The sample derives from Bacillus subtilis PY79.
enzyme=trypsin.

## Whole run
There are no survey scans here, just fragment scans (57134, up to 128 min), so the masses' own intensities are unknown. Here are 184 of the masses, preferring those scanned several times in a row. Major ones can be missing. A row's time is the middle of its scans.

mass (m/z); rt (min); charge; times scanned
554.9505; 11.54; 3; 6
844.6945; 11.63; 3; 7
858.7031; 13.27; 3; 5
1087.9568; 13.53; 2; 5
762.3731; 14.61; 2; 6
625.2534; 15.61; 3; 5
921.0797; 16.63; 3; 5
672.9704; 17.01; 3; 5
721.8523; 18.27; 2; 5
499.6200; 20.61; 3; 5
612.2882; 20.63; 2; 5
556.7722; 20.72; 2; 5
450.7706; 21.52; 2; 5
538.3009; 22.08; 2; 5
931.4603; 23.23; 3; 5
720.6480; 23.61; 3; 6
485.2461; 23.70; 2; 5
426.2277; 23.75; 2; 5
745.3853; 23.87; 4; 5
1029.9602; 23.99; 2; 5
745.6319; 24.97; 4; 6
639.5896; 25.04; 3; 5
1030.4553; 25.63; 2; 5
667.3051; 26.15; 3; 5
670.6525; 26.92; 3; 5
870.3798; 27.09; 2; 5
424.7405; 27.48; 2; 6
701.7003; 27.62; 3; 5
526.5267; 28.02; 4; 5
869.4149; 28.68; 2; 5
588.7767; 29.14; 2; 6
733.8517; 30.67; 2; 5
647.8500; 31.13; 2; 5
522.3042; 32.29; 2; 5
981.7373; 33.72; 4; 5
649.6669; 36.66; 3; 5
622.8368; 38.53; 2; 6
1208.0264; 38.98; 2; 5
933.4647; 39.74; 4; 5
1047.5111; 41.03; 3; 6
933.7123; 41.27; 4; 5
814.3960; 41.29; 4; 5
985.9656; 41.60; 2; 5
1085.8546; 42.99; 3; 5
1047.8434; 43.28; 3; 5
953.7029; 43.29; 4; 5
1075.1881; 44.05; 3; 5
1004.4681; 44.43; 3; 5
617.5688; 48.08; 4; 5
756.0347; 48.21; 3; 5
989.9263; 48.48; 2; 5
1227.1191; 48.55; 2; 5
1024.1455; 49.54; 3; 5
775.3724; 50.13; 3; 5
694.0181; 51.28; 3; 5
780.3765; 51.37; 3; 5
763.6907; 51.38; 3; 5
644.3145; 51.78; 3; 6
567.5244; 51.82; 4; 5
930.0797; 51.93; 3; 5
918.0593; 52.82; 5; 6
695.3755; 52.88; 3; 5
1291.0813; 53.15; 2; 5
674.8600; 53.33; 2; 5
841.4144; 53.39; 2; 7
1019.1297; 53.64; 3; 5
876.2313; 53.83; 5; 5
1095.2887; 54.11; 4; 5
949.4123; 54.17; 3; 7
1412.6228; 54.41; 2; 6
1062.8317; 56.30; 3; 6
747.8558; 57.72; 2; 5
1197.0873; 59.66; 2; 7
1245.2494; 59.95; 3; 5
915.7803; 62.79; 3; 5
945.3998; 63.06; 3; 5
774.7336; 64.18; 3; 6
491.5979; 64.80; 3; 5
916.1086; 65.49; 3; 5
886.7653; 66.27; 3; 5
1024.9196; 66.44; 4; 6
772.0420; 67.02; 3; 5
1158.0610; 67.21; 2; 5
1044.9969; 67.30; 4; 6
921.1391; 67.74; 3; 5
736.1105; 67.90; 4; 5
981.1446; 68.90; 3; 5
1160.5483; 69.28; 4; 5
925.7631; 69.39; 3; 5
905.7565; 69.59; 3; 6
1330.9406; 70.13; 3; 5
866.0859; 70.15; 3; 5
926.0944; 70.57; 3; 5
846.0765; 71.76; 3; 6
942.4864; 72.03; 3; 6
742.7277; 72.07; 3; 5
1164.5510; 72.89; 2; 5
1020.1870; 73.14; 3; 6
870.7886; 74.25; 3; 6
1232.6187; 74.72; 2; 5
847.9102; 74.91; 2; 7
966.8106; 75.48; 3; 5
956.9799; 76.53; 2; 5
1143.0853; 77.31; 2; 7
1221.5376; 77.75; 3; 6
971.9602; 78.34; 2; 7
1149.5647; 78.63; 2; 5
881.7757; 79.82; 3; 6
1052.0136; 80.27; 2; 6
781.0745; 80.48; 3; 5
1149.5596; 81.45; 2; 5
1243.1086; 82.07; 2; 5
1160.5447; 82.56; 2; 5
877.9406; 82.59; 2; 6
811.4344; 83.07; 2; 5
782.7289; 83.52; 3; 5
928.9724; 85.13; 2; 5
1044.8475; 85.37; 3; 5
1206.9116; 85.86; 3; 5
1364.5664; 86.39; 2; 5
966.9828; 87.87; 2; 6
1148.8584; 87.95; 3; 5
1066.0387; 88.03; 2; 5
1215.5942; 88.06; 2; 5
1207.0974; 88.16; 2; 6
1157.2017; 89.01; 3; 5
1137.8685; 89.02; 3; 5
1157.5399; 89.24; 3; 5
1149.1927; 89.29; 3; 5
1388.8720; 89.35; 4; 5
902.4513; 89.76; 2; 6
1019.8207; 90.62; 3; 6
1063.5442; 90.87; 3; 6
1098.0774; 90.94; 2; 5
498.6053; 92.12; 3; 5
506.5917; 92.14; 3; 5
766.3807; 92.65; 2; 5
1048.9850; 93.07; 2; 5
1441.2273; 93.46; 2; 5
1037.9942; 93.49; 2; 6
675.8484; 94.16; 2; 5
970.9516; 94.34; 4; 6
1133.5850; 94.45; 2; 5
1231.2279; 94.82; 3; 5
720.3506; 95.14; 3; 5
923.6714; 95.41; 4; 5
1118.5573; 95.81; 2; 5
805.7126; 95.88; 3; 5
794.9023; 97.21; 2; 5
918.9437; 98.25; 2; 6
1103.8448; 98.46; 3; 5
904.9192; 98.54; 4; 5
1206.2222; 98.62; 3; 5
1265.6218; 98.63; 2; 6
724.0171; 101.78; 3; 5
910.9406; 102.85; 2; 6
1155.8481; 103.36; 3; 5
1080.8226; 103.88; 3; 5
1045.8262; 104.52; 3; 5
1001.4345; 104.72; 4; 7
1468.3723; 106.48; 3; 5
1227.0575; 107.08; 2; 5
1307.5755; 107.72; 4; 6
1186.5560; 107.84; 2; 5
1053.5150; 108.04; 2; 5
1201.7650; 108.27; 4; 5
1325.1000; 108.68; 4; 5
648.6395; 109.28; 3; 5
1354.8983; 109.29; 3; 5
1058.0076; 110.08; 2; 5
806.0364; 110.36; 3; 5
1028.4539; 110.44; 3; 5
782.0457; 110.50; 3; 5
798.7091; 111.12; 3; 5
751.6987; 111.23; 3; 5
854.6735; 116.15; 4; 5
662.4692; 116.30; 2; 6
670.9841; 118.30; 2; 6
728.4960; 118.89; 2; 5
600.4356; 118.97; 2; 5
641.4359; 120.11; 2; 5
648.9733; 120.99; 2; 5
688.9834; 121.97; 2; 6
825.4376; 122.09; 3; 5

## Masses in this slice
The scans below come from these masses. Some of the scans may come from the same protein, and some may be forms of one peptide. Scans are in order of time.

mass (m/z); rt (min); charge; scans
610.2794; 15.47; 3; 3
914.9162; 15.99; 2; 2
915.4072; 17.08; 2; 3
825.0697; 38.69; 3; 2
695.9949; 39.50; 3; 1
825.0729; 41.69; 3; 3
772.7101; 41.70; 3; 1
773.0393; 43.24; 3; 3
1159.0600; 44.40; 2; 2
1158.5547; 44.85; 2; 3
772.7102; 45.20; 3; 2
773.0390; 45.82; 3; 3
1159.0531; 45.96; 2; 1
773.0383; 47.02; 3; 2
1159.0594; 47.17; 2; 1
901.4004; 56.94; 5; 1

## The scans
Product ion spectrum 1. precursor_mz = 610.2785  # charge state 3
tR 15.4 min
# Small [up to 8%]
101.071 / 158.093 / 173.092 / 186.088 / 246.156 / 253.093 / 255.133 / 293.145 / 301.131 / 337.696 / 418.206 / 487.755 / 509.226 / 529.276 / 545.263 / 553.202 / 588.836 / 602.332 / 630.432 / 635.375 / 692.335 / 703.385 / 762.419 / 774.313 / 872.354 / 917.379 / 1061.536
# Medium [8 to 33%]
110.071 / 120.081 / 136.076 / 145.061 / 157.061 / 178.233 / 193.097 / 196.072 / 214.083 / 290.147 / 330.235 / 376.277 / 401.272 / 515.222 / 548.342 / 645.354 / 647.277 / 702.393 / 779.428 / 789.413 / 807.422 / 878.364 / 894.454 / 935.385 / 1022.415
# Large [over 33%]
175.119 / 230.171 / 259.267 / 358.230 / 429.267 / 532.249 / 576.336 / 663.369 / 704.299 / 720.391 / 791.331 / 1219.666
Match: [TMT6plex]-QAFSGSSGSSGDNQDR
ID confidence: 99%
Protein: Uncharacterized protein YhcM (yhcM, P54597)
Assigned peaks:
mz,ion
175.119,y1
290.147,y2
418.206,y3
532.249,y4
647.277,y5
704.299,y6
791.331,y7
878.364,y8
935.385,y9
1022.415,y10
358.230,b1
429.267,b2
576.336,b3
663.369,b4
720.391,b5
807.422,b6
894.454,b7
158.093,y1-NH3
515.222,y4-NH3
917.379,y9-H2O
645.354,b4-H2O
789.413,b6-H2O
330.235,a1
401.272,a2
548.342,a3
635.375,a4
779.428,a6
145.061,internal SG
101.071,immonium Q
120.081,immonium F
230.171,cleaved tag

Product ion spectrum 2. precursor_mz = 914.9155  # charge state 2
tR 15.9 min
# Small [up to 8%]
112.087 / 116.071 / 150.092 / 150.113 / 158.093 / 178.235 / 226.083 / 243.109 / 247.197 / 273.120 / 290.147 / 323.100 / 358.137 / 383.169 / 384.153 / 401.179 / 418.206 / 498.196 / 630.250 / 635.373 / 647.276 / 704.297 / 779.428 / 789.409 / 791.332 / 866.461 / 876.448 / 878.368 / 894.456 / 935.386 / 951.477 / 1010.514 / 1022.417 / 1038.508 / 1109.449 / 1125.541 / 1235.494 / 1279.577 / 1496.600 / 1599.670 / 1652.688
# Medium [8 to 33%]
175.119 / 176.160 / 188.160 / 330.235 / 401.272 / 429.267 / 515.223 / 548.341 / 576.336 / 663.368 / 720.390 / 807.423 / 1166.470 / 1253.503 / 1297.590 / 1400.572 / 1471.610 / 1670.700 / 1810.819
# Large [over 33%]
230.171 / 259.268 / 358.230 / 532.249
The same neutral mass as scan 1, in a different charge state and at about the same time. Shared peaks include that scan's y3, y4, y5, y6, y7, y8, y9 and y10.
Match: [TMT6plex]-QAFSGSSGSSGDNQDR
ID confidence: 99%
Protein: Uncharacterized protein YhcM (yhcM, P54597)
Assigned peaks:
mz,ion
175.119,y1
290.147,y2
418.206,y3
532.249,y4
647.276,y5
704.297,y6
791.332,y7
878.368,y8
935.386,y9
1022.417,y10
1109.449,y11
1166.470,y12
1253.503,y13
1400.572,y14
1471.610,y15
358.230,b1
429.267,b2
576.336,b3
663.368,b4
720.390,b5
807.423,b6
894.456,b7
951.477,b8
1038.508,b9
1125.541,b10
1297.590,b12
158.093,y1-NH3
273.120,y2-NH3
401.179,y3-NH3
515.223,y4-NH3
630.250,y5-NH3
1235.494,y13-H2O
789.409,b6-H2O
876.448,b7-H2O
1279.577,b12-H2O
330.235,a1
401.272,a2
548.341,a3
635.373,a4
779.428,a6
866.461,a7
1010.514,a9
243.109,internal NQ
358.137,internal DNQ
112.087,immonium R-NH3
230.171,cleaved tag

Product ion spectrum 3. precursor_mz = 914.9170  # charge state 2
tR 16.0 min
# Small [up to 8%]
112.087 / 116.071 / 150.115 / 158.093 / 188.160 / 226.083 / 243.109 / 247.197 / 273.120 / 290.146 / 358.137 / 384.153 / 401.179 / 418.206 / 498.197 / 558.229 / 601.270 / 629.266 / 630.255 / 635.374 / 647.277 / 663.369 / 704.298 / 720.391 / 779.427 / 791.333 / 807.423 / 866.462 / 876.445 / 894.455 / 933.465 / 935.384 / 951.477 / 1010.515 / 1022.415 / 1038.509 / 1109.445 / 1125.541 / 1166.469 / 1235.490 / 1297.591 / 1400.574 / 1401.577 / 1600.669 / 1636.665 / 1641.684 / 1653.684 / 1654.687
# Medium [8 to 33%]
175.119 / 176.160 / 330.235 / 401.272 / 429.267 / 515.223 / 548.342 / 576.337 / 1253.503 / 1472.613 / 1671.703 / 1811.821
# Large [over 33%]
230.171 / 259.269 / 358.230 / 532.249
Same precursor as scan 2 and at about the same time. Shared peaks include that scan's y6, y7, y9, y10, y11, y12, y13 and y14.
Match: [TMT6plex]-QAFSGSSGSSGDNQDR
ID confidence: 99%
Protein: Uncharacterized protein YhcM (yhcM, P54597)
Assigned peaks:
mz,ion
175.119,y1
290.146,y2
418.206,y3
532.249,y4
647.277,y5
704.298,y6
791.333,y7
935.384,y9
1022.415,y10
1109.445,y11
1166.469,y12
1253.503,y13
1400.574,y14
358.230,b1
429.267,b2
576.337,b3
663.369,b4
720.391,b5
807.423,b6
894.455,b7
951.477,b8
1038.509,b9
1125.541,b10
1297.591,b12
158.093,y1-NH3
273.120,y2-NH3
401.179,y3-NH3
515.223,y4-NH3
629.266,y5-H2O
630.255,y5-NH3
1235.490,y13-H2O
876.445,b7-H2O
933.465,b8-H2O
330.235,a1
401.272,a2
548.342,a3
635.374,a4
779.427,a6
866.462,a7
1010.515,a9
243.109,internal NQ
358.137,internal DNQ
112.087,immonium R-NH3
230.171,cleaved tag
1401.577,y14 13C

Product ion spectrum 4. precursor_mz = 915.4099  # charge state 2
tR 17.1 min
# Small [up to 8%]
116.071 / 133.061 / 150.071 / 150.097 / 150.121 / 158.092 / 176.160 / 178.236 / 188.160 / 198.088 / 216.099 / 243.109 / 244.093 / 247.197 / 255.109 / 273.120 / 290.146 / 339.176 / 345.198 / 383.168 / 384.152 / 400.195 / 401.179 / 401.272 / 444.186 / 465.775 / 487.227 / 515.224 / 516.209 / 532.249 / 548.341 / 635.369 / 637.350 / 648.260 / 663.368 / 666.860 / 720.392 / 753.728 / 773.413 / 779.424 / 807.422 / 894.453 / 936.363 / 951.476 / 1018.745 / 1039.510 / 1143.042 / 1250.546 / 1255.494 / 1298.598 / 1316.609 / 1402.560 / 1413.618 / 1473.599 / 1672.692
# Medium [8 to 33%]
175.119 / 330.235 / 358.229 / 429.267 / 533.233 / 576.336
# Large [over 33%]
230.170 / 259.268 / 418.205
Compared with scan 3, the neutral mass is about 0.99 Da heavier. The peaks in common include that scan's b4, b5, b6, b7, b8, y1, y2 and y3. Shifted by that mass: that scan's y4 to 533.233, y5 to 648.260, y9 to 936.363.
Match: [TMT6plex]-QAFSGSSGSSGDN[Deamidated]QDR
ID confidence: 99%
Protein: Uncharacterized protein YhcM (yhcM, P54597)
Assigned peaks:
mz,ion
175.119,y1
290.146,y2
418.205,y3
533.233,y4
648.260,y5
936.363,y9
358.229,b1
429.267,b2
576.336,b3
663.368,b4
720.392,b5
807.422,b6
894.453,b7
951.476,b8
158.092,y1-NH3
273.120,y2-NH3
400.195,y3-H2O
401.179,y3-NH3
515.224,y4-H2O
516.209,y4-NH3
330.235,a1
401.272,a2
548.341,a3
635.369,a4
779.424,a6
216.099,internal N[Deamidated]Q-CO
244.093,internal N[Deamidated]Q
230.170,cleaved tag

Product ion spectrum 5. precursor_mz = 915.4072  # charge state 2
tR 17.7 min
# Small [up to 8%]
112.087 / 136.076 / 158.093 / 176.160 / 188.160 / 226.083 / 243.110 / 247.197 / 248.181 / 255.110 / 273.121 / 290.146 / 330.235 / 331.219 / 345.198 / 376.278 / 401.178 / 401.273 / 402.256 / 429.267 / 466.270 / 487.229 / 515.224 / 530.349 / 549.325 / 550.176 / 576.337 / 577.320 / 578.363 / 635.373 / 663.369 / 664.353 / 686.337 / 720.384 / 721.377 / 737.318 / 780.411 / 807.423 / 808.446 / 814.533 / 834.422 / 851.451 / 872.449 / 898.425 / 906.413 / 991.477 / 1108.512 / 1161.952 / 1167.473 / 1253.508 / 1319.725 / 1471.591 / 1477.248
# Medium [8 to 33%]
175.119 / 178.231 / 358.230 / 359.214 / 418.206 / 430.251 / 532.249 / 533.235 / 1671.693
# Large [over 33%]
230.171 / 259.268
Same precursor as scan 4. Shared peaks include that scan's b3, b4, b5, b6, y1, y2, y3 and y4.
Match: [TMT6plex]-QAFSGSSGSSGDN[Deamidated]QDR
ID confidence: 50%
Not ruled out: [TMT6plex]-Q[Deamidated]AFSGSSGSSGDNQDR (prob. 30%); [TMT6plex]-QAFSGSSGSSGDNQDR picked at isotope +1 (prob. 15%)
Protein: Uncharacterized protein YhcM (yhcM, P54597)
Assigned peaks (first sequence):
mz,ion
175.119,y1
290.146,y2
418.206,y3
533.235,y4
358.230,b1
429.267,b2
576.337,b3
663.369,b4
720.384,b5
807.423,b6
158.093,y1-NH3
273.121,y2-NH3
401.178,y3-NH3
515.224,y4-H2O
1108.512,b10-NH3
330.235,a1
401.273,a2
635.373,a4
906.413,parent-H2O(2+)
112.087,immonium R-NH3
230.171,cleaved tag

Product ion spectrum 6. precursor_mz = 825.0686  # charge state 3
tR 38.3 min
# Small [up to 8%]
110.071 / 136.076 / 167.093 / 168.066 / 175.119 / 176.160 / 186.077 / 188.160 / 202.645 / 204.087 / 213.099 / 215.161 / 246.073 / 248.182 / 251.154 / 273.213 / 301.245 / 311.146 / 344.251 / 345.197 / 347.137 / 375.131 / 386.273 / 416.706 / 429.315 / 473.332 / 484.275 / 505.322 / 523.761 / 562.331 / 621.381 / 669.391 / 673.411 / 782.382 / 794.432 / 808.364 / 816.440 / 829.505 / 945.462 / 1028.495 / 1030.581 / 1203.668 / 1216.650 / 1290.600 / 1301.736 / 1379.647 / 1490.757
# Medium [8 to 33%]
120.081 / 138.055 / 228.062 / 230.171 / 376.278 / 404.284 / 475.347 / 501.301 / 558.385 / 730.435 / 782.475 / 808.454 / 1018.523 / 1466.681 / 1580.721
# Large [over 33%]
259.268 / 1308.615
Match: [TMT6plex]-RN[Deamidated]SENNTFDASNVGN[Deamidated]M[Oxidation]VK[TMT6plex]
ID confidence: 95%
Protein: Uncharacterized protein YhcM (yhcM, P54597)
Assigned peaks:
mz,ion
376.278,y1
475.347,y2
794.432,y5
386.273,b1
501.301,b2
251.154,b2(2+)
945.462,b6
523.761,b7(2+)
1308.615,b9
1379.647,b10
1466.681,b11
1580.721,b12
558.385,y3-CH4SO
673.411,y4-CH4SO
730.435,y5-CH4SO
829.505,y6-CH4SO
1030.581,y8-CH4SO
1216.650,y10-CH4SO
484.275,b2-NH3
1028.495,b7-H2O
1290.600,b9-H2O
120.081,immonium F
230.171,cleaved tag

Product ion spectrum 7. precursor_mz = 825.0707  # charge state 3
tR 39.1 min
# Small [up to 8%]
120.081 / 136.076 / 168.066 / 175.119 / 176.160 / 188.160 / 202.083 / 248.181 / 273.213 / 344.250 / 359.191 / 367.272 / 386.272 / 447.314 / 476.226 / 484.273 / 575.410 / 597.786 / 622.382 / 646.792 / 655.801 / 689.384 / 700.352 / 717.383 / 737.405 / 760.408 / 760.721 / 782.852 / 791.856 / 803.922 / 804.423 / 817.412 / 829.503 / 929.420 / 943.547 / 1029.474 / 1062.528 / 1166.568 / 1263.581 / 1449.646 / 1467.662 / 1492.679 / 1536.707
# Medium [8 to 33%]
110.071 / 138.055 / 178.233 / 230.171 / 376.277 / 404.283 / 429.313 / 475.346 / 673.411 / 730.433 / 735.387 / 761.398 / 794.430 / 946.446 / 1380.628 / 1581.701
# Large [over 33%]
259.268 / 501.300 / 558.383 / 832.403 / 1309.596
Same precursor as scan 6. A modification may sit on another residue here, which would move the fragments between the two sites. The peaks in common include scan 6's b1, b2, y1 and y2.
Match: [TMT6plex]-RN[Deamidated]SEN[Deamidated]NTFDASNVGNM[Oxidation]VK[TMT6plex]
ID confidence: 95%
Protein: Uncharacterized protein YhcM (yhcM, P54597)
Assigned peaks:
mz,ion
376.277,y1
475.346,y2
622.382,y3
386.272,b1
501.300,b2
717.383,b4
359.191,b4(2+)
832.403,b5
946.446,b6
597.786,b8(2+)
1309.596,b9
1380.628,b10
1467.662,b11
1581.701,b12
558.383,y3-CH4SO
484.273,b2-NH3
700.352,b4-NH3
929.420,b6-NH3
1029.474,b7-H2O
1449.646,b11-H2O
689.384,a4
120.081,immonium F
230.171,cleaved tag

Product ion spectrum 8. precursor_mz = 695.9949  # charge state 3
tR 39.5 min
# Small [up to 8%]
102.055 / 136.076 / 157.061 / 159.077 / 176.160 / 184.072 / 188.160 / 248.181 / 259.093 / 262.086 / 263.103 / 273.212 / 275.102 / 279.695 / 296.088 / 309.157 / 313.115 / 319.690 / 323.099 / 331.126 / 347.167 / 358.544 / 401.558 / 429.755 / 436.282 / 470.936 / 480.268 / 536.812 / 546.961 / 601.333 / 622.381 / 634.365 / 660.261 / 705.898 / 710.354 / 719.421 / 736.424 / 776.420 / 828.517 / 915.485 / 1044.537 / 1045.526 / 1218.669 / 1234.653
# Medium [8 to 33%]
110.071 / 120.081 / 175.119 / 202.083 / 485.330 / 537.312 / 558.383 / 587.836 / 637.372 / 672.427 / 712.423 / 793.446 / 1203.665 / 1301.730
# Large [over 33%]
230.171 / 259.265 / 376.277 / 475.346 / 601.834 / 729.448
Relative to scan 7, this peptide measures about 387.23 Da lighter. Recurring here: that scan's y1, y2 and y3.
Match: NSENNTFDASNVGNM[Oxidation]VK[TMT6plex]
ID confidence: 99%
Protein: Uncharacterized protein YhcM (yhcM, P54597)
Assigned peaks:
mz,ion
376.277,y1
475.346,y2
622.381,y3
736.424,y4
793.446,y5
202.083,b2
331.126,b3
660.261,b6
558.383,y3-CH4SO
672.427,y4-CH4SO
729.448,y5-CH4SO
776.420,y5-NH3
828.517,y6-CH4SO
184.072,b2-H2O
313.115,b3-H2O
102.055,immonium E
120.081,immonium F
230.171,cleaved tag

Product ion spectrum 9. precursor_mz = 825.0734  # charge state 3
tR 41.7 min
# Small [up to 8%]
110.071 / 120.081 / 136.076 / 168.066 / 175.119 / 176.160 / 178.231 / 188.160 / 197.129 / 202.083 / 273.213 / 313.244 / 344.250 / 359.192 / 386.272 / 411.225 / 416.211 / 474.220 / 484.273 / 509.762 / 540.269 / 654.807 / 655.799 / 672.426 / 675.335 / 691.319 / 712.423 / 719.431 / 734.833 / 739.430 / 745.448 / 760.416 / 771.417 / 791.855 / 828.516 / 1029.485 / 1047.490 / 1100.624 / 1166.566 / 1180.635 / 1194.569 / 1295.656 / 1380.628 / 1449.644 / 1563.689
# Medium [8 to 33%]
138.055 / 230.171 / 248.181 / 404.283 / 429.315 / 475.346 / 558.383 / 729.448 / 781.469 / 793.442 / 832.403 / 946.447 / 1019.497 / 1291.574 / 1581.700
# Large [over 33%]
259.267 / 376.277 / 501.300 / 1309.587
Same precursor as scan 7, but 3 min later. Recurring here: that scan's b4(2+), b5, b6, b9, b10, b12, y1 and y2.
Match: [TMT6plex]-RN[Deamidated]SEN[Deamidated]NTFDASNVGNM[Oxidation]VK[TMT6plex]
ID confidence: 70%
Not ruled out: [TMT6plex]-RN[Deamidated]SENN[Deamidated]TFDASNVGNM[Oxidation]VK[TMT6plex] (prob. 25%)
Protein: Uncharacterized protein YhcM (yhcM, P54597)
Assigned peaks (first sequence):
mz,ion
376.277,y1
475.346,y2
793.442,y5
386.272,b1
501.300,b2
359.192,b4(2+)
832.403,b5
946.447,b6
1047.490,b7
1194.569,b8
1309.587,b9
1380.628,b10
1581.700,b12
558.383,y3-CH4SO
672.426,y4-CH4SO
729.448,y5-CH4SO
828.516,y6-CH4SO
1100.624,y9-CH4SO
484.273,b2-NH3
1029.485,b7-H2O
1291.574,b9-H2O
1449.644,b11-H2O
1563.689,b12-H2O
1019.497,a7
1166.566,a8
202.083,internal SN
120.081,immonium F
230.171,cleaved tag

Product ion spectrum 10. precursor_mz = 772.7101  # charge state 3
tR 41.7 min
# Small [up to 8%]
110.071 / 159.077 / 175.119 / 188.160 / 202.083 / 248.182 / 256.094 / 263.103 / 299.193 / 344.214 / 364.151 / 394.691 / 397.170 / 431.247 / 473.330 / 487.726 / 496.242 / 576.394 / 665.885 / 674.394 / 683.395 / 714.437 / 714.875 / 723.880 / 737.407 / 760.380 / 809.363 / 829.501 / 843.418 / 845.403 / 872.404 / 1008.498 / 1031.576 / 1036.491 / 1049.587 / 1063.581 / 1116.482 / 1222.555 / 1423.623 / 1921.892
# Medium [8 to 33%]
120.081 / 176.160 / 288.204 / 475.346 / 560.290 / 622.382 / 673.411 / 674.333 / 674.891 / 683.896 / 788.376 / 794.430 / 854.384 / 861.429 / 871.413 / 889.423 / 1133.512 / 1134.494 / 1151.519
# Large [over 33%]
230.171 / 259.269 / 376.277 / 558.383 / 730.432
Compared with scan 6, the neutral mass is about 157.08 Da lighter. Shared peaks include scan 6's y1, y2 and y5. Shifted by that mass: scan 6's b6 to 788.376 (b5 here), b9 to 1151.519 (b8 here), b10 to 1222.555 (b9 here), b12 to 1423.623 (b11 here).
Match: [TMT6plex]-NSENNTFDASNVGN[Deamidated]M[Oxidation]VK[TMT6plex]
ID confidence: 99%
Protein: Uncharacterized protein YhcM (yhcM, P54597)
Assigned peaks:
mz,ion
376.277,y1
475.346,y2
622.382,y3
737.407,y4
794.430,y5
344.214,b1
431.247,b2
560.290,b3
674.333,b4
788.376,b5
889.423,b6
1036.491,b7
1151.519,b8
1222.555,b9
1423.623,b11
558.383,y3-CH4SO
673.411,y4-CH4SO
730.432,y5-CH4SO
829.501,y6-CH4SO
871.413,b6-H2O
872.404,b6-NH3
1133.512,b8-H2O
1134.494,b8-NH3
760.380,a5
861.429,a6
1008.498,a7
159.077,internal AS
202.083,internal SN
263.103,internal FD
364.151,internal TFD
120.081,immonium F
230.171,cleaved tag

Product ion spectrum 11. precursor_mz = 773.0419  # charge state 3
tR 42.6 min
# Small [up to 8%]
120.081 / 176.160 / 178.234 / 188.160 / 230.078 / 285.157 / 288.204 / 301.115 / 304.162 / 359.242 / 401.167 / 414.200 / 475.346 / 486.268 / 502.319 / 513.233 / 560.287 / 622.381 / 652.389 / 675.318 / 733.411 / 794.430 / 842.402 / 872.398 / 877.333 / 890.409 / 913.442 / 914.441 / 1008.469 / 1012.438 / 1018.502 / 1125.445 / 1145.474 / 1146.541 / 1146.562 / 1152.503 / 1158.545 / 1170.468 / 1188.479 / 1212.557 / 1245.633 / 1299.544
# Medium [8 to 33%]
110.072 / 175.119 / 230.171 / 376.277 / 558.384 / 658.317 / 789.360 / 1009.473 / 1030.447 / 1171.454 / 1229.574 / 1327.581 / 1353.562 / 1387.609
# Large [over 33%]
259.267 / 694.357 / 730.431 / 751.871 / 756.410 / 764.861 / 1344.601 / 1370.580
Relative to scan 10, the neutral mass is about 1.00 Da heavier. The peaks in common include scan 10's b3, y1, y2, y3 and y5. Moved by the same mass: that scan's b4 to 675.318, b5 to 789.360, b6 to 890.409, b8 to 1152.503.
Match: [TMT6plex]-NSEN[Deamidated]NTFDASNVGN[Deamidated]M[Oxidation]VK[TMT6plex]
ID confidence: 75%
Not ruled out: [TMT6plex]-NSEN[Deamidated]NTFDASNVGNM[Oxidation]VK[TMT6plex] picked at isotope +1 (prob. 10%)
Protein: Uncharacterized protein YhcM (yhcM, P54597)
Assigned peaks (first sequence):
mz,ion
376.277,y1
475.346,y2
622.381,y3
794.430,y5
560.287,b3
675.318,b4
789.360,b5
890.409,b6
1152.503,b8
558.384,y3-CH4SO
730.431,y5-CH4SO
872.398,b6-H2O
120.081,immonium F
230.171,cleaved tag

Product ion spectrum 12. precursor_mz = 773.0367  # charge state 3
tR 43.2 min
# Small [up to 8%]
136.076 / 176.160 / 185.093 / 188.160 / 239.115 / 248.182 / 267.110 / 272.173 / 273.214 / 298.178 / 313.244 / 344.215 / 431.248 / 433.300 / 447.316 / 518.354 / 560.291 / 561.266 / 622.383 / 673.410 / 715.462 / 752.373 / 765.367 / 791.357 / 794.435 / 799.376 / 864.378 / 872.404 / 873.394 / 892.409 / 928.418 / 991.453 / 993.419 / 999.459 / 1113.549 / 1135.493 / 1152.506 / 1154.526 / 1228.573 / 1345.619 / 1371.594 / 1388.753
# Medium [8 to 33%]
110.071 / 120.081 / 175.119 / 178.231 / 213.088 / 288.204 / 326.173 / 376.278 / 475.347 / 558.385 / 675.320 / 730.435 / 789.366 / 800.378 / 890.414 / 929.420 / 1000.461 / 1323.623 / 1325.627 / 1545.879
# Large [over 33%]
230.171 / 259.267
Against scan 10, the neutral mass is about 0.98 Da heavier. Recurring here: that scan's b1, b2, b3, y1, y2, y3 and y5. Shifted by that mass: scan 10's b4 to 675.320, b5 to 789.366, b6 to 890.414, b8 to 1152.506.
Match: [TMT6plex]-NSEN[Deamidated]NTFDASNVGN[Deamidated]M[Oxidation]VK[TMT6plex]
ID confidence: 95%
Protein: Uncharacterized protein YhcM (yhcM, P54597)
Assigned peaks:
mz,ion
376.278,y1
475.347,y2
622.383,y3
794.435,y5
344.215,b1
431.248,b2
560.291,b3
675.320,b4
789.366,b5
890.414,b6
1152.506,b8
558.385,y3-CH4SO
673.410,y4-CH4SO
730.435,y5-CH4SO
872.404,b6-H2O
873.394,b6-NH3
1135.493,b8-NH3
120.081,immonium F
230.171,cleaved tag

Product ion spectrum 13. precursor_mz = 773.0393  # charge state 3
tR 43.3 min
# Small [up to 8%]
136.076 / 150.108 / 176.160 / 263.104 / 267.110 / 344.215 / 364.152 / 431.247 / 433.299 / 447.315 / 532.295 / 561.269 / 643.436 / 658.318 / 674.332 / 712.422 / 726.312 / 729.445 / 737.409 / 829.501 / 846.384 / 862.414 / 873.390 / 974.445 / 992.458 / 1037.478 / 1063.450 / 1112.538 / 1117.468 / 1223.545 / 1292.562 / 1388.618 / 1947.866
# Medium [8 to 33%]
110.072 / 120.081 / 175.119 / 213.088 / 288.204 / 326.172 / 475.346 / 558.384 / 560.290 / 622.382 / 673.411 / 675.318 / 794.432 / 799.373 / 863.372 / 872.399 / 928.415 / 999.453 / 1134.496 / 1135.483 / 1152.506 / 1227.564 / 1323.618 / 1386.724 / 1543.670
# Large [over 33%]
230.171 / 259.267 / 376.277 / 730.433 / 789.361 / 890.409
The same precursor as scan 12 and at about the same time. Recurring here: scan 12's b4, b5, b6, b8, y1, y2, y3 and y5.
Match: [TMT6plex]-NSEN[Deamidated]NTFDASNVGN[Deamidated]M[Oxidation]VK[TMT6plex]
ID confidence: 60%
Not ruled out: [TMT6plex]-NSENN[Deamidated]TFDASNVGN[Deamidated]M[Oxidation]VK[TMT6plex] (prob. 35%)
Protein: Uncharacterized protein YhcM (yhcM, P54597)
Assigned peaks (first sequence):
mz,ion
376.277,y1
475.346,y2
622.382,y3
737.409,y4
794.432,y5
344.215,b1
431.247,b2
560.290,b3
675.318,b4
789.361,b5
890.409,b6
1037.478,b7
1152.506,b8
1223.545,b9
558.384,y3-CH4SO
673.411,y4-CH4SO
730.433,y5-CH4SO
829.501,y6-CH4SO
872.399,b6-H2O
873.390,b6-NH3
1134.496,b8-H2O
1135.483,b8-NH3
1292.562,b10-H2O
532.295,a3
862.414,a6
364.152,internal TFD
120.081,immonium F
230.171,cleaved tag

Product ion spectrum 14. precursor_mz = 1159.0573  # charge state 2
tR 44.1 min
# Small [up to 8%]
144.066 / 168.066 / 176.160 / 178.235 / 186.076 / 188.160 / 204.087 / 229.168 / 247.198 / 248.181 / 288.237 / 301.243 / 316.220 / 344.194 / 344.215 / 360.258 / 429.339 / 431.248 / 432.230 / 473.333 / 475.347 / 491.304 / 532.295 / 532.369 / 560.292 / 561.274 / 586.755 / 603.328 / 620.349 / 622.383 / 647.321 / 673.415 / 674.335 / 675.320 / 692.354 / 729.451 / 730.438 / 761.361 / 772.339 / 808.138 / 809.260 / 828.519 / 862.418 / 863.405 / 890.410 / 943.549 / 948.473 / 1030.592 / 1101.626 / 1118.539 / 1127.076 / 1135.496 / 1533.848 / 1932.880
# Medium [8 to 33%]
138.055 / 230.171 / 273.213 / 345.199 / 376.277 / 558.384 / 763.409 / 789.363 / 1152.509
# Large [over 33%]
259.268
Match: [TMT6plex]-N[Deamidated]SENNTFDASNVGNM[Oxidation]VK[TMT6plex] picked at isotope +1
ID confidence: 25%
Not ruled out: [TMT6plex]-N[Deamidated]SENNTFDASNVGN[Deamidated]M[Oxidation]VK[TMT6plex] (prob. 20%); [TMT6plex]-NSENN[Deamidated]TFDASNVGN[Deamidated]M[Oxidation]VK[TMT6plex] (prob. 10%); [TMT6plex]-N[Deamidated]SENNTFDASN[Deamidated]VGNM[Oxidation]VK[TMT6plex] (prob. 10%)
Protein: Uncharacterized protein YhcM (yhcM, P54597), if the peptide is right
Assigned peaks (first sequence):
mz,ion
376.277,y1
475.347,y2
622.383,y3
345.199,b1
432.230,b2
561.274,b3
675.320,b4
789.363,b5
890.410,b6
1152.509,b8
558.384,y3-CH4SO
729.451,y5-CH4SO
828.519,y6-CH4SO
772.339,b5-NH3
647.321,a4
862.418,a6
230.171,cleaved tag

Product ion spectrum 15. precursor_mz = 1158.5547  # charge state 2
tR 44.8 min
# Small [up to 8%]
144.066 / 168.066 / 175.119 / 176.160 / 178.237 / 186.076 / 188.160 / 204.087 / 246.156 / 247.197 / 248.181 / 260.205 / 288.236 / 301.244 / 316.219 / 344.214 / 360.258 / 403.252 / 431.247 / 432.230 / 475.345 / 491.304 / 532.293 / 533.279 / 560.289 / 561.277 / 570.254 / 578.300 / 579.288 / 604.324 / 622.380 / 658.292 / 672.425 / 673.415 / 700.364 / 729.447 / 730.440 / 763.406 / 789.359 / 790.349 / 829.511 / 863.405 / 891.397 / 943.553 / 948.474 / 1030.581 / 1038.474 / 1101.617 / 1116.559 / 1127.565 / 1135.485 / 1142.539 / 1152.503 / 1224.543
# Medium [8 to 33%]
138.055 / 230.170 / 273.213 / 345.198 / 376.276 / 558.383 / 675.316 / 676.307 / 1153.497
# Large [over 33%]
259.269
Same neutral mass as scan 10, in a different charge state, but 3 min later. A modification may sit on another residue here, which would move the fragments between the two sites. Recurring here: scan 10's b1, b2, b3, y1, y2 and y3.
Match: [TMT6plex]-NSEN[Deamidated]NTFDASNVGNM[Oxidation]VK[TMT6plex]
ID confidence: 85%
Not ruled out: [TMT6plex]-N[Deamidated]SENNTFDASNVGNM[Oxidation]VK[TMT6plex] (prob. 15%)
Protein: Uncharacterized protein YhcM (yhcM, P54597)
Assigned peaks (first sequence):
mz,ion
376.276,y1
475.345,y2
622.380,y3
344.214,b1
431.247,b2
560.289,b3
675.316,b4
789.359,b5
1152.503,b8
558.383,y3-CH4SO
672.425,y4-CH4SO
729.447,y5-CH4SO
658.292,b4-NH3
1135.485,b8-NH3
316.219,a1
403.252,a2
532.293,a3
230.170,cleaved tag

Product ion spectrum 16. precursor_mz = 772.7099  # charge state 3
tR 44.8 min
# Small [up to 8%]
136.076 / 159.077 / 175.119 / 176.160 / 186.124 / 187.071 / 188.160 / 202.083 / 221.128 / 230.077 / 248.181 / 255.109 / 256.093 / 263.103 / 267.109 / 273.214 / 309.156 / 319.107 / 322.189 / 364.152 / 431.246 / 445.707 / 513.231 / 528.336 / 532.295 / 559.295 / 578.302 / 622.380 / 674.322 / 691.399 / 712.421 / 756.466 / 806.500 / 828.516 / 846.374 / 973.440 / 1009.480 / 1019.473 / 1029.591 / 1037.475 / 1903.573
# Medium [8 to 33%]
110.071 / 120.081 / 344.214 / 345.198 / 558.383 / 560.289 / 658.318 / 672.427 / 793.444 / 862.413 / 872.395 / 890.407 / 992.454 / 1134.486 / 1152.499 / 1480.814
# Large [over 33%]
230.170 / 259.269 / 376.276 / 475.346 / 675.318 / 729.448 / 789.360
Same precursor as scan 10, but 3 min later. A modification may sit on another residue here, which would move the fragments between the two sites. Shared peaks include scan 10's b1, b2, b3, y1, y2 and y3.
Match: [TMT6plex]-NSEN[Deamidated]NTFDASNVGNM[Oxidation]VK[TMT6plex]
ID confidence: 90%
Not ruled out: [TMT6plex]-NSENN[Deamidated]TFDASNVGNM[Oxidation]VK[TMT6plex] (prob. 10%)
Protein: Uncharacterized protein YhcM (yhcM, P54597)
Assigned peaks (first sequence):
mz,ion
376.276,y1
475.346,y2
622.380,y3
793.444,y5
344.214,b1
431.246,b2
560.289,b3
675.318,b4
789.360,b5
890.407,b6
1037.475,b7
1152.499,b8
558.383,y3-CH4SO
672.427,y4-CH4SO
729.448,y5-CH4SO
828.516,y6-CH4SO
1029.591,y8-CH4SO
872.395,b6-H2O
1019.473,b7-H2O
1134.486,b8-H2O
532.295,a3
862.413,a6
1009.480,a7
159.077,internal AS
187.071,internal DA
202.083,internal SN
230.077,internal N[Deamidated]N
263.103,internal FD
319.107,internal GNM[Oxidation]
364.152,internal TFD
120.081,immonium F
230.170,cleaved tag

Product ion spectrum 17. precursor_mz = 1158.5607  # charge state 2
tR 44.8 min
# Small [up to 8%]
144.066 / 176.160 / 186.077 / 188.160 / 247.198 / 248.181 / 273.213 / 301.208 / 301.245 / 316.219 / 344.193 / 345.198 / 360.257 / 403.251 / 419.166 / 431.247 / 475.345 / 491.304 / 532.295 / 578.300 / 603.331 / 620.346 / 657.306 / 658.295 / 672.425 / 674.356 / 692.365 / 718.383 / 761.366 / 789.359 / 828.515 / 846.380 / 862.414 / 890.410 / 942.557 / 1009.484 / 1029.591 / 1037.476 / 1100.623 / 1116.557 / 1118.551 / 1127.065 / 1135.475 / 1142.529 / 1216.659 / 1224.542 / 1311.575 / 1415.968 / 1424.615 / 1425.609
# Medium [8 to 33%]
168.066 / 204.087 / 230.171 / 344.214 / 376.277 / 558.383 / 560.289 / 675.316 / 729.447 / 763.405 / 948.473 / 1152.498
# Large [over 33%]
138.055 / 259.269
Same neutral mass as scan 16, in a different charge state and at about the same time. Recurring here: scan 16's b3, b4, b5, b6, b7, b8, y1 and y2.
Match: [TMT6plex]-NSEN[Deamidated]NTFDASNVGNM[Oxidation]VK[TMT6plex]
ID confidence: 98%
Protein: Uncharacterized protein YhcM (yhcM, P54597)
Assigned peaks:
mz,ion
376.277,y1
475.345,y2
344.214,b1
431.247,b2
560.289,b3
675.316,b4
789.359,b5
890.410,b6
1037.476,b7
1152.498,b8
1424.615,b11
558.383,y3-CH4SO
672.425,y4-CH4SO
729.447,y5-CH4SO
828.515,y6-CH4SO
942.557,y7-CH4SO
1029.591,y8-CH4SO
1100.623,y9-CH4SO
657.306,b4-H2O
658.295,b4-NH3
1135.475,b8-NH3
316.219,a1
403.251,a2
532.295,a3
761.366,a5
862.414,a6
1009.484,a7
230.171,cleaved tag
1425.609,b11 13C

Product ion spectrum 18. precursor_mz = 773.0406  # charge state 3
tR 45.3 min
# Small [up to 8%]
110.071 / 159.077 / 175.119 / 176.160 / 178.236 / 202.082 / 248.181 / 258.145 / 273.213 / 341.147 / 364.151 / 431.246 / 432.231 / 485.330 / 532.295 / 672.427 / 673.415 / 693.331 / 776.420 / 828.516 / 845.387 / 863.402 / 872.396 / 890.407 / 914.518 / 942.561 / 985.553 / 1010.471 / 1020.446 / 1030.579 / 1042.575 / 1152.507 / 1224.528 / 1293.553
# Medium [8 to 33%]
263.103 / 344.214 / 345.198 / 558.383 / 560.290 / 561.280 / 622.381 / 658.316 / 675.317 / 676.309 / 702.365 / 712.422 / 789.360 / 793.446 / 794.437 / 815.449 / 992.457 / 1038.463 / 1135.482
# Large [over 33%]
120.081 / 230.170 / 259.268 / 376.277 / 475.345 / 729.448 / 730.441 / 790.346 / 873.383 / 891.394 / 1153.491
Match: [TMT6plex]-NSEN[Deamidated]N[Deamidated]TFDASNVGNM[Oxidation]VK[TMT6plex]
ID confidence: 45%
Not ruled out: [TMT6plex]-N[Deamidated]SENN[Deamidated]TFDASNVGNM[Oxidation]VK[TMT6plex] (prob. 45%); [TMT6plex]-N[Deamidated]SEN[Deamidated]NTFDASNVGNM[Oxidation]VK[TMT6plex] (prob. 10%)
Protein: Uncharacterized protein YhcM (yhcM, P54597)
Assigned peaks (first sequence):
mz,ion
376.277,y1
475.345,y2
622.381,y3
793.446,y5
344.214,b1
431.246,b2
560.290,b3
675.317,b4
790.346,b5
891.394,b6
1038.463,b7
1153.491,b8
1224.528,b9
558.383,y3-CH4SO
672.427,y4-CH4SO
729.448,y5-CH4SO
776.420,y5-NH3
828.516,y6-CH4SO
942.561,y7-CH4SO
873.383,b6-H2O
1020.446,b7-H2O
1135.482,b8-H2O
1293.553,b10-H2O
532.295,a3
863.402,a6
1010.471,a7
159.077,internal AS
202.082,internal SN
263.103,internal FD
364.151,internal N[Deamidated]TF
120.081,immonium F
230.170,cleaved tag

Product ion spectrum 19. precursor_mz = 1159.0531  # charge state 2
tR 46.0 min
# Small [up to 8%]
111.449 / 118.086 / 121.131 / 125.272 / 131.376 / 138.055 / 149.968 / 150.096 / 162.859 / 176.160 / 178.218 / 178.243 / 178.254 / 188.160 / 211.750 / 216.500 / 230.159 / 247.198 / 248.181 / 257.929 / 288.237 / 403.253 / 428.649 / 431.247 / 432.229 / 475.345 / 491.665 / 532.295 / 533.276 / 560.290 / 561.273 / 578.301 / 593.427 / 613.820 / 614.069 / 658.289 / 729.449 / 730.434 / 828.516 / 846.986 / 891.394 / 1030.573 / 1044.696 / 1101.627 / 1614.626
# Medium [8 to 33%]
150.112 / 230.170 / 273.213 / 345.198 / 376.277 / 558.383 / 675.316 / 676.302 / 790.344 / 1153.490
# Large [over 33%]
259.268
Relative to scan 10, this peptide measures about 0.98 Da heavier. The peaks in common include scan 10's y1 and y2. Shifted by that mass: scan 10's b1 to 345.198, b2 to 432.229, b3 to 561.273.
Match: [TMT6plex]-N[Deamidated]SEN[Deamidated]NTFDASNVGNM[Oxidation]VK[TMT6plex]
ID confidence: 65%
Not ruled out: [TMT6plex]-N[Deamidated]SENN[Deamidated]TFDASNVGNM[Oxidation]VK[TMT6plex] (prob. 35%)
Protein: Uncharacterized protein YhcM (yhcM, P54597)
Assigned peaks (first sequence):
mz,ion
376.277,y1
475.345,y2
345.198,b1
432.229,b2
561.273,b3
676.302,b4
790.344,b5
891.394,b6
1153.490,b8
558.383,y3-CH4SO
729.449,y5-CH4SO
828.516,y6-CH4SO
658.289,b4-H2O
533.276,a3
230.170,cleaved tag

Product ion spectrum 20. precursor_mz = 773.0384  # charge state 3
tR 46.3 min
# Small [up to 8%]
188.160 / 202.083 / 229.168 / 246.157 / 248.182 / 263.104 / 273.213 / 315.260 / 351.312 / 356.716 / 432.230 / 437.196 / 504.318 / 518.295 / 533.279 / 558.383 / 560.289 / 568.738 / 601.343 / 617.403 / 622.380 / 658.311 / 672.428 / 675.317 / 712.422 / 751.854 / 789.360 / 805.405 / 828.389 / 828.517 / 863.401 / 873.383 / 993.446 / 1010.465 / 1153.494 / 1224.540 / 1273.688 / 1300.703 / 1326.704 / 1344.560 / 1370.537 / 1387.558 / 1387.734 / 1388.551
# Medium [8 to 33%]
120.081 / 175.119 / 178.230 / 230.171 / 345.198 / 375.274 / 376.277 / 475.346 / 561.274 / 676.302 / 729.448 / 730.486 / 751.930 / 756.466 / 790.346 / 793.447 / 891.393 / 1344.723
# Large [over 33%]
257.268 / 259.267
The same precursor as scan 12, but 3 min later. A modification may sit on another residue here, which would move the fragments between the two sites. The peaks in common include scan 12's y1, y2 and y3.
Match: [TMT6plex]-N[Deamidated]SEN[Deamidated]NTFDASNVGNM[Oxidation]VK[TMT6plex]
ID confidence: 65%
Not ruled out: [TMT6plex]-N[Deamidated]SENN[Deamidated]TFDASNVGNM[Oxidation]VK[TMT6plex] (prob. 35%)
Protein: Uncharacterized protein YhcM (yhcM, P54597)
Assigned peaks (first sequence):
mz,ion
376.277,y1
475.346,y2
622.380,y3
793.447,y5
658.311,y16(3+)
345.198,b1
432.230,b2
561.274,b3
676.302,b4
790.346,b5
891.393,b6
1153.494,b8
558.383,y3-CH4SO
672.428,y4-CH4SO
729.448,y5-CH4SO
828.517,y6-CH4SO
873.383,b6-H2O
533.279,a3
863.401,a6
120.081,immonium F
230.171,cleaved tag

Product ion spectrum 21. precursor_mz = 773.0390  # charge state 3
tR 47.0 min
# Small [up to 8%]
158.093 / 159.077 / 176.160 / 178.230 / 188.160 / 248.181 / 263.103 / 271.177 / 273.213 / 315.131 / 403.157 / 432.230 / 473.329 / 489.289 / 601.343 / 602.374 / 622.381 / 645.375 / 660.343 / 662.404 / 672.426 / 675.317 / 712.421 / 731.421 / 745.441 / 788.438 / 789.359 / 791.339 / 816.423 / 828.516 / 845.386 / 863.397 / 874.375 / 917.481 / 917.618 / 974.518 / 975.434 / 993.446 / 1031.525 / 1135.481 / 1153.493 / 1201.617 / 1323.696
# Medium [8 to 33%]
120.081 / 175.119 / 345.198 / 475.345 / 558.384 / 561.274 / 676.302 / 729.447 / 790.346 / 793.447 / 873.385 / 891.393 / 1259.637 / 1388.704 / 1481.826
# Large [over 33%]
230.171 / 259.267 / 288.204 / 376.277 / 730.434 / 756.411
Same precursor as scan 12, but 4 min later. A modification may sit on another residue here, which would move the fragments between the two sites. Shared peaks include scan 12's y1, y2 and y3.
Match: [TMT6plex]-N[Deamidated]SEN[Deamidated]NTFDASNVGNM[Oxidation]VK[TMT6plex]
ID confidence: 65%
Not ruled out: [TMT6plex]-N[Deamidated]SENN[Deamidated]TFDASNVGNM[Oxidation]VK[TMT6plex] (prob. 35%)
Protein: Uncharacterized protein YhcM (yhcM, P54597)
Assigned peaks (first sequence):
mz,ion
376.277,y1
475.345,y2
622.381,y3
793.447,y5
345.198,b1
432.230,b2
561.274,b3
676.302,b4
790.346,b5
891.393,b6
1153.493,b8
558.384,y3-CH4SO
672.426,y4-CH4SO
729.447,y5-CH4SO
828.516,y6-CH4SO
873.385,b6-H2O
1135.481,b8-H2O
863.397,a6
120.081,immonium F
230.171,cleaved tag

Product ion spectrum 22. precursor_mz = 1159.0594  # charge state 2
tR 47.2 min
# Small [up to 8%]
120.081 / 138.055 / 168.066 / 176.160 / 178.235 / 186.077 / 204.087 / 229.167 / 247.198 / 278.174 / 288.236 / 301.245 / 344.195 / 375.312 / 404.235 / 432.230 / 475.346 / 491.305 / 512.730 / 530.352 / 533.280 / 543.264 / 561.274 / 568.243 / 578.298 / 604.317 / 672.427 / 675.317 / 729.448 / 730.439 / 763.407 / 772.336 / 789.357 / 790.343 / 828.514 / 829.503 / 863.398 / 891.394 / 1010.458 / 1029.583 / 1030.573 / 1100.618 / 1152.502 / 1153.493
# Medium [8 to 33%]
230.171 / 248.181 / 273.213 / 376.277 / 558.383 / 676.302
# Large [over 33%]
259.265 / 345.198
Against scan 10, this peptide measures about 1.00 Da heavier. The peaks in common include that scan's y1 and y2. Moved by the same mass: that scan's b3 to 561.274.
Match: [TMT6plex]-N[Deamidated]SEN[Deamidated]NTFDASNVGNM[Oxidation]VK[TMT6plex]
ID confidence: 50%
Not ruled out: [TMT6plex]-N[Deamidated]SENN[Deamidated]TFDASNVGNM[Oxidation]VK[TMT6plex] (prob. 40%); [TMT6plex]-N[Deamidated]SENNTFDASNVGNM[Oxidation]VK[TMT6plex] picked at isotope +1 (prob. 5%)
Protein: Uncharacterized protein YhcM (yhcM, P54597)
Assigned peaks (first sequence):
mz,ion
376.277,y1
475.346,y2
345.198,b1
432.230,b2
561.274,b3
676.302,b4
790.343,b5
891.394,b6
1153.493,b8
558.383,y3-CH4SO
672.427,y4-CH4SO
729.448,y5-CH4SO
828.514,y6-CH4SO
543.264,b3-H2O
772.336,b5-H2O
404.235,a2
533.280,a3
863.398,a6
120.081,immonium F
230.171,cleaved tag

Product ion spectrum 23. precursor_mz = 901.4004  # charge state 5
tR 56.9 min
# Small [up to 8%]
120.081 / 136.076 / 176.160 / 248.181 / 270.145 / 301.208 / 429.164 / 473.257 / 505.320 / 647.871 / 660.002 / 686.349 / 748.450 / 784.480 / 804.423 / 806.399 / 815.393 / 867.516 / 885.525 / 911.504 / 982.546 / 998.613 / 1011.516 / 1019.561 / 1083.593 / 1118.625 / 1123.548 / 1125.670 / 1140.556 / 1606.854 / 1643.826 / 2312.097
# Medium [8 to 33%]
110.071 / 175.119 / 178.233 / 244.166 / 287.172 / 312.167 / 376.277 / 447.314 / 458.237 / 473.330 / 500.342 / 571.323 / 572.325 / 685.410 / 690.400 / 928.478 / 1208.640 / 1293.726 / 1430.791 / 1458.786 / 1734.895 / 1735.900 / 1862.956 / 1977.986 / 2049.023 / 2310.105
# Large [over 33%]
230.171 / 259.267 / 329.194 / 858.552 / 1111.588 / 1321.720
Match: [TMT6plex]-RQPHYAEPIHFEQS[Phospho]AMNVMDDNTMM[Oxidation]EM[Oxidation]LEDLEPGR
ID confidence: 15%
Not ruled out: [TMT6plex]-RQPHYAEPIHFEQS[Phospho]AMNVMDDNTM[Oxidation]MEM[Oxidation]LEDLEPGR (prob. 10%); [TMT6plex]-RQPHYAEPIHFEQS[Phospho]AMNVMDDNTM[Oxidation]M[Oxidation]EMLEDLEPGR (prob. 10%); [TMT6plex]-RQPHYAEPIHFEQS[Phospho]AM[Oxidation]NVMDDNTMMEM[Oxidation]LEDLEPGR (prob. 10%)
Protein: a variant or close relative of Uncharacterized protein YhcM (yhcM, P54597), if the peptide is right
Assigned peaks (first sequence):
mz,ion
175.119,y1
329.194,y3
458.237,y4
571.323,y5
686.349,y6
815.393,y7
928.478,y8
748.450,b4
911.504,b5
982.546,b6
1111.588,b7
1208.640,b8
1321.720,b9
1458.786,b10
1734.895,b12
1862.956,b13
312.167,y3-NH3
1011.516,y9-CH4SO
1140.556,y10-CH4SO
1083.593,a7
1293.726,a9
1430.791,a10
110.071,immonium H
120.081,immonium F
136.076,immonium Y
230.171,cleaved tag
1735.900,b12 13C
Further peaks fit a co-eluting peptide: [TMT6plex]-DQVIVTIDGADAK[TMT6plex], charge 2, m/z 902.02; its peaks: y1 376.277, y2 447.314, b2 473.257, b3 572.325, b4 685.410, y5 690.400, b5 784.480, b6 885.525, b7 998.613, y8 1019.561, y9 1118.625

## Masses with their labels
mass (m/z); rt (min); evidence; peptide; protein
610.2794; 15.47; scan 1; [TMT6plex]-QAFSGSSGSSGDNQDR; yhcM
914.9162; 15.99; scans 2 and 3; [TMT6plex]-QAFSGSSGSSGDNQDR; yhcM
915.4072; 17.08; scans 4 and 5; [TMT6plex]-QAFSGSSGSSGDN[Deamidated]QDR; yhcM
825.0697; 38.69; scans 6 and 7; [TMT6plex]-RN[Deamidated]SENNTFDASNVGN[Deamidated]M[Oxidation]VK[TMT6plex]; yhcM
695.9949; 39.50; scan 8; NSENNTFDASNVGNM[Oxidation]VK[TMT6plex]; yhcM
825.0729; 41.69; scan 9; [TMT6plex]-RN[Deamidated]SEN[Deamidated]NTFDASNVGNM[Oxidation]VK[TMT6plex] (site uncertain); yhcM
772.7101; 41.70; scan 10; [TMT6plex]-NSENNTFDASNVGN[Deamidated]M[Oxidation]VK[TMT6plex]; yhcM
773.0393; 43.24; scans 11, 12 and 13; [TMT6plex]-NSEN[Deamidated]NTFDASNVGN[Deamidated]M[Oxidation]VK[TMT6plex]; yhcM
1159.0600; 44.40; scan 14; [TMT6plex]-N[Deamidated]SENNTFDASNVGNM[Oxidation]VK[TMT6plex] picked at isotope +1 (only a guess); yhcM, if the peptide is right
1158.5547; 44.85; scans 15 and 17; [TMT6plex]-NSEN[Deamidated]NTFDASNVGNM[Oxidation]VK[TMT6plex]; yhcM
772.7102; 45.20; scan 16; [TMT6plex]-NSEN[Deamidated]NTFDASNVGNM[Oxidation]VK[TMT6plex] (site uncertain); yhcM
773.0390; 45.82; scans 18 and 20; [TMT6plex]-N[Deamidated]SEN[Deamidated]NTFDASNVGNM[Oxidation]VK[TMT6plex] (site uncertain); yhcM
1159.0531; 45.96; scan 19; [TMT6plex]-N[Deamidated]SEN[Deamidated]NTFDASNVGNM[Oxidation]VK[TMT6plex] (site uncertain); yhcM
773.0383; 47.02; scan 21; [TMT6plex]-N[Deamidated]SEN[Deamidated]NTFDASNVGNM[Oxidation]VK[TMT6plex] (site uncertain); yhcM
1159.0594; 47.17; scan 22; [TMT6plex]-N[Deamidated]SEN[Deamidated]NTFDASNVGNM[Oxidation]VK[TMT6plex] (modification uncertain); yhcM
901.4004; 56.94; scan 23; [TMT6plex]-RQPHYAEPIHFEQS[Phospho]AMNVMDDNTMM[Oxidation]EM[Oxidation]LEDLEPGR (only a guess); a variant or close relative of yhcM, if the peptide is right

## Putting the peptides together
- Scans 1, 2, 3, 4, 5, 6, 7, 8, 9, 10, 11, 12, 13, 15, 16, 17, 18, 19, 20, 21 and 22: 3 peptides of Uncharacterized protein YhcM (yhcM, P54597). These scans cover residues 44-77 of its 151 residues. Scans 14 and 23 may belong here too.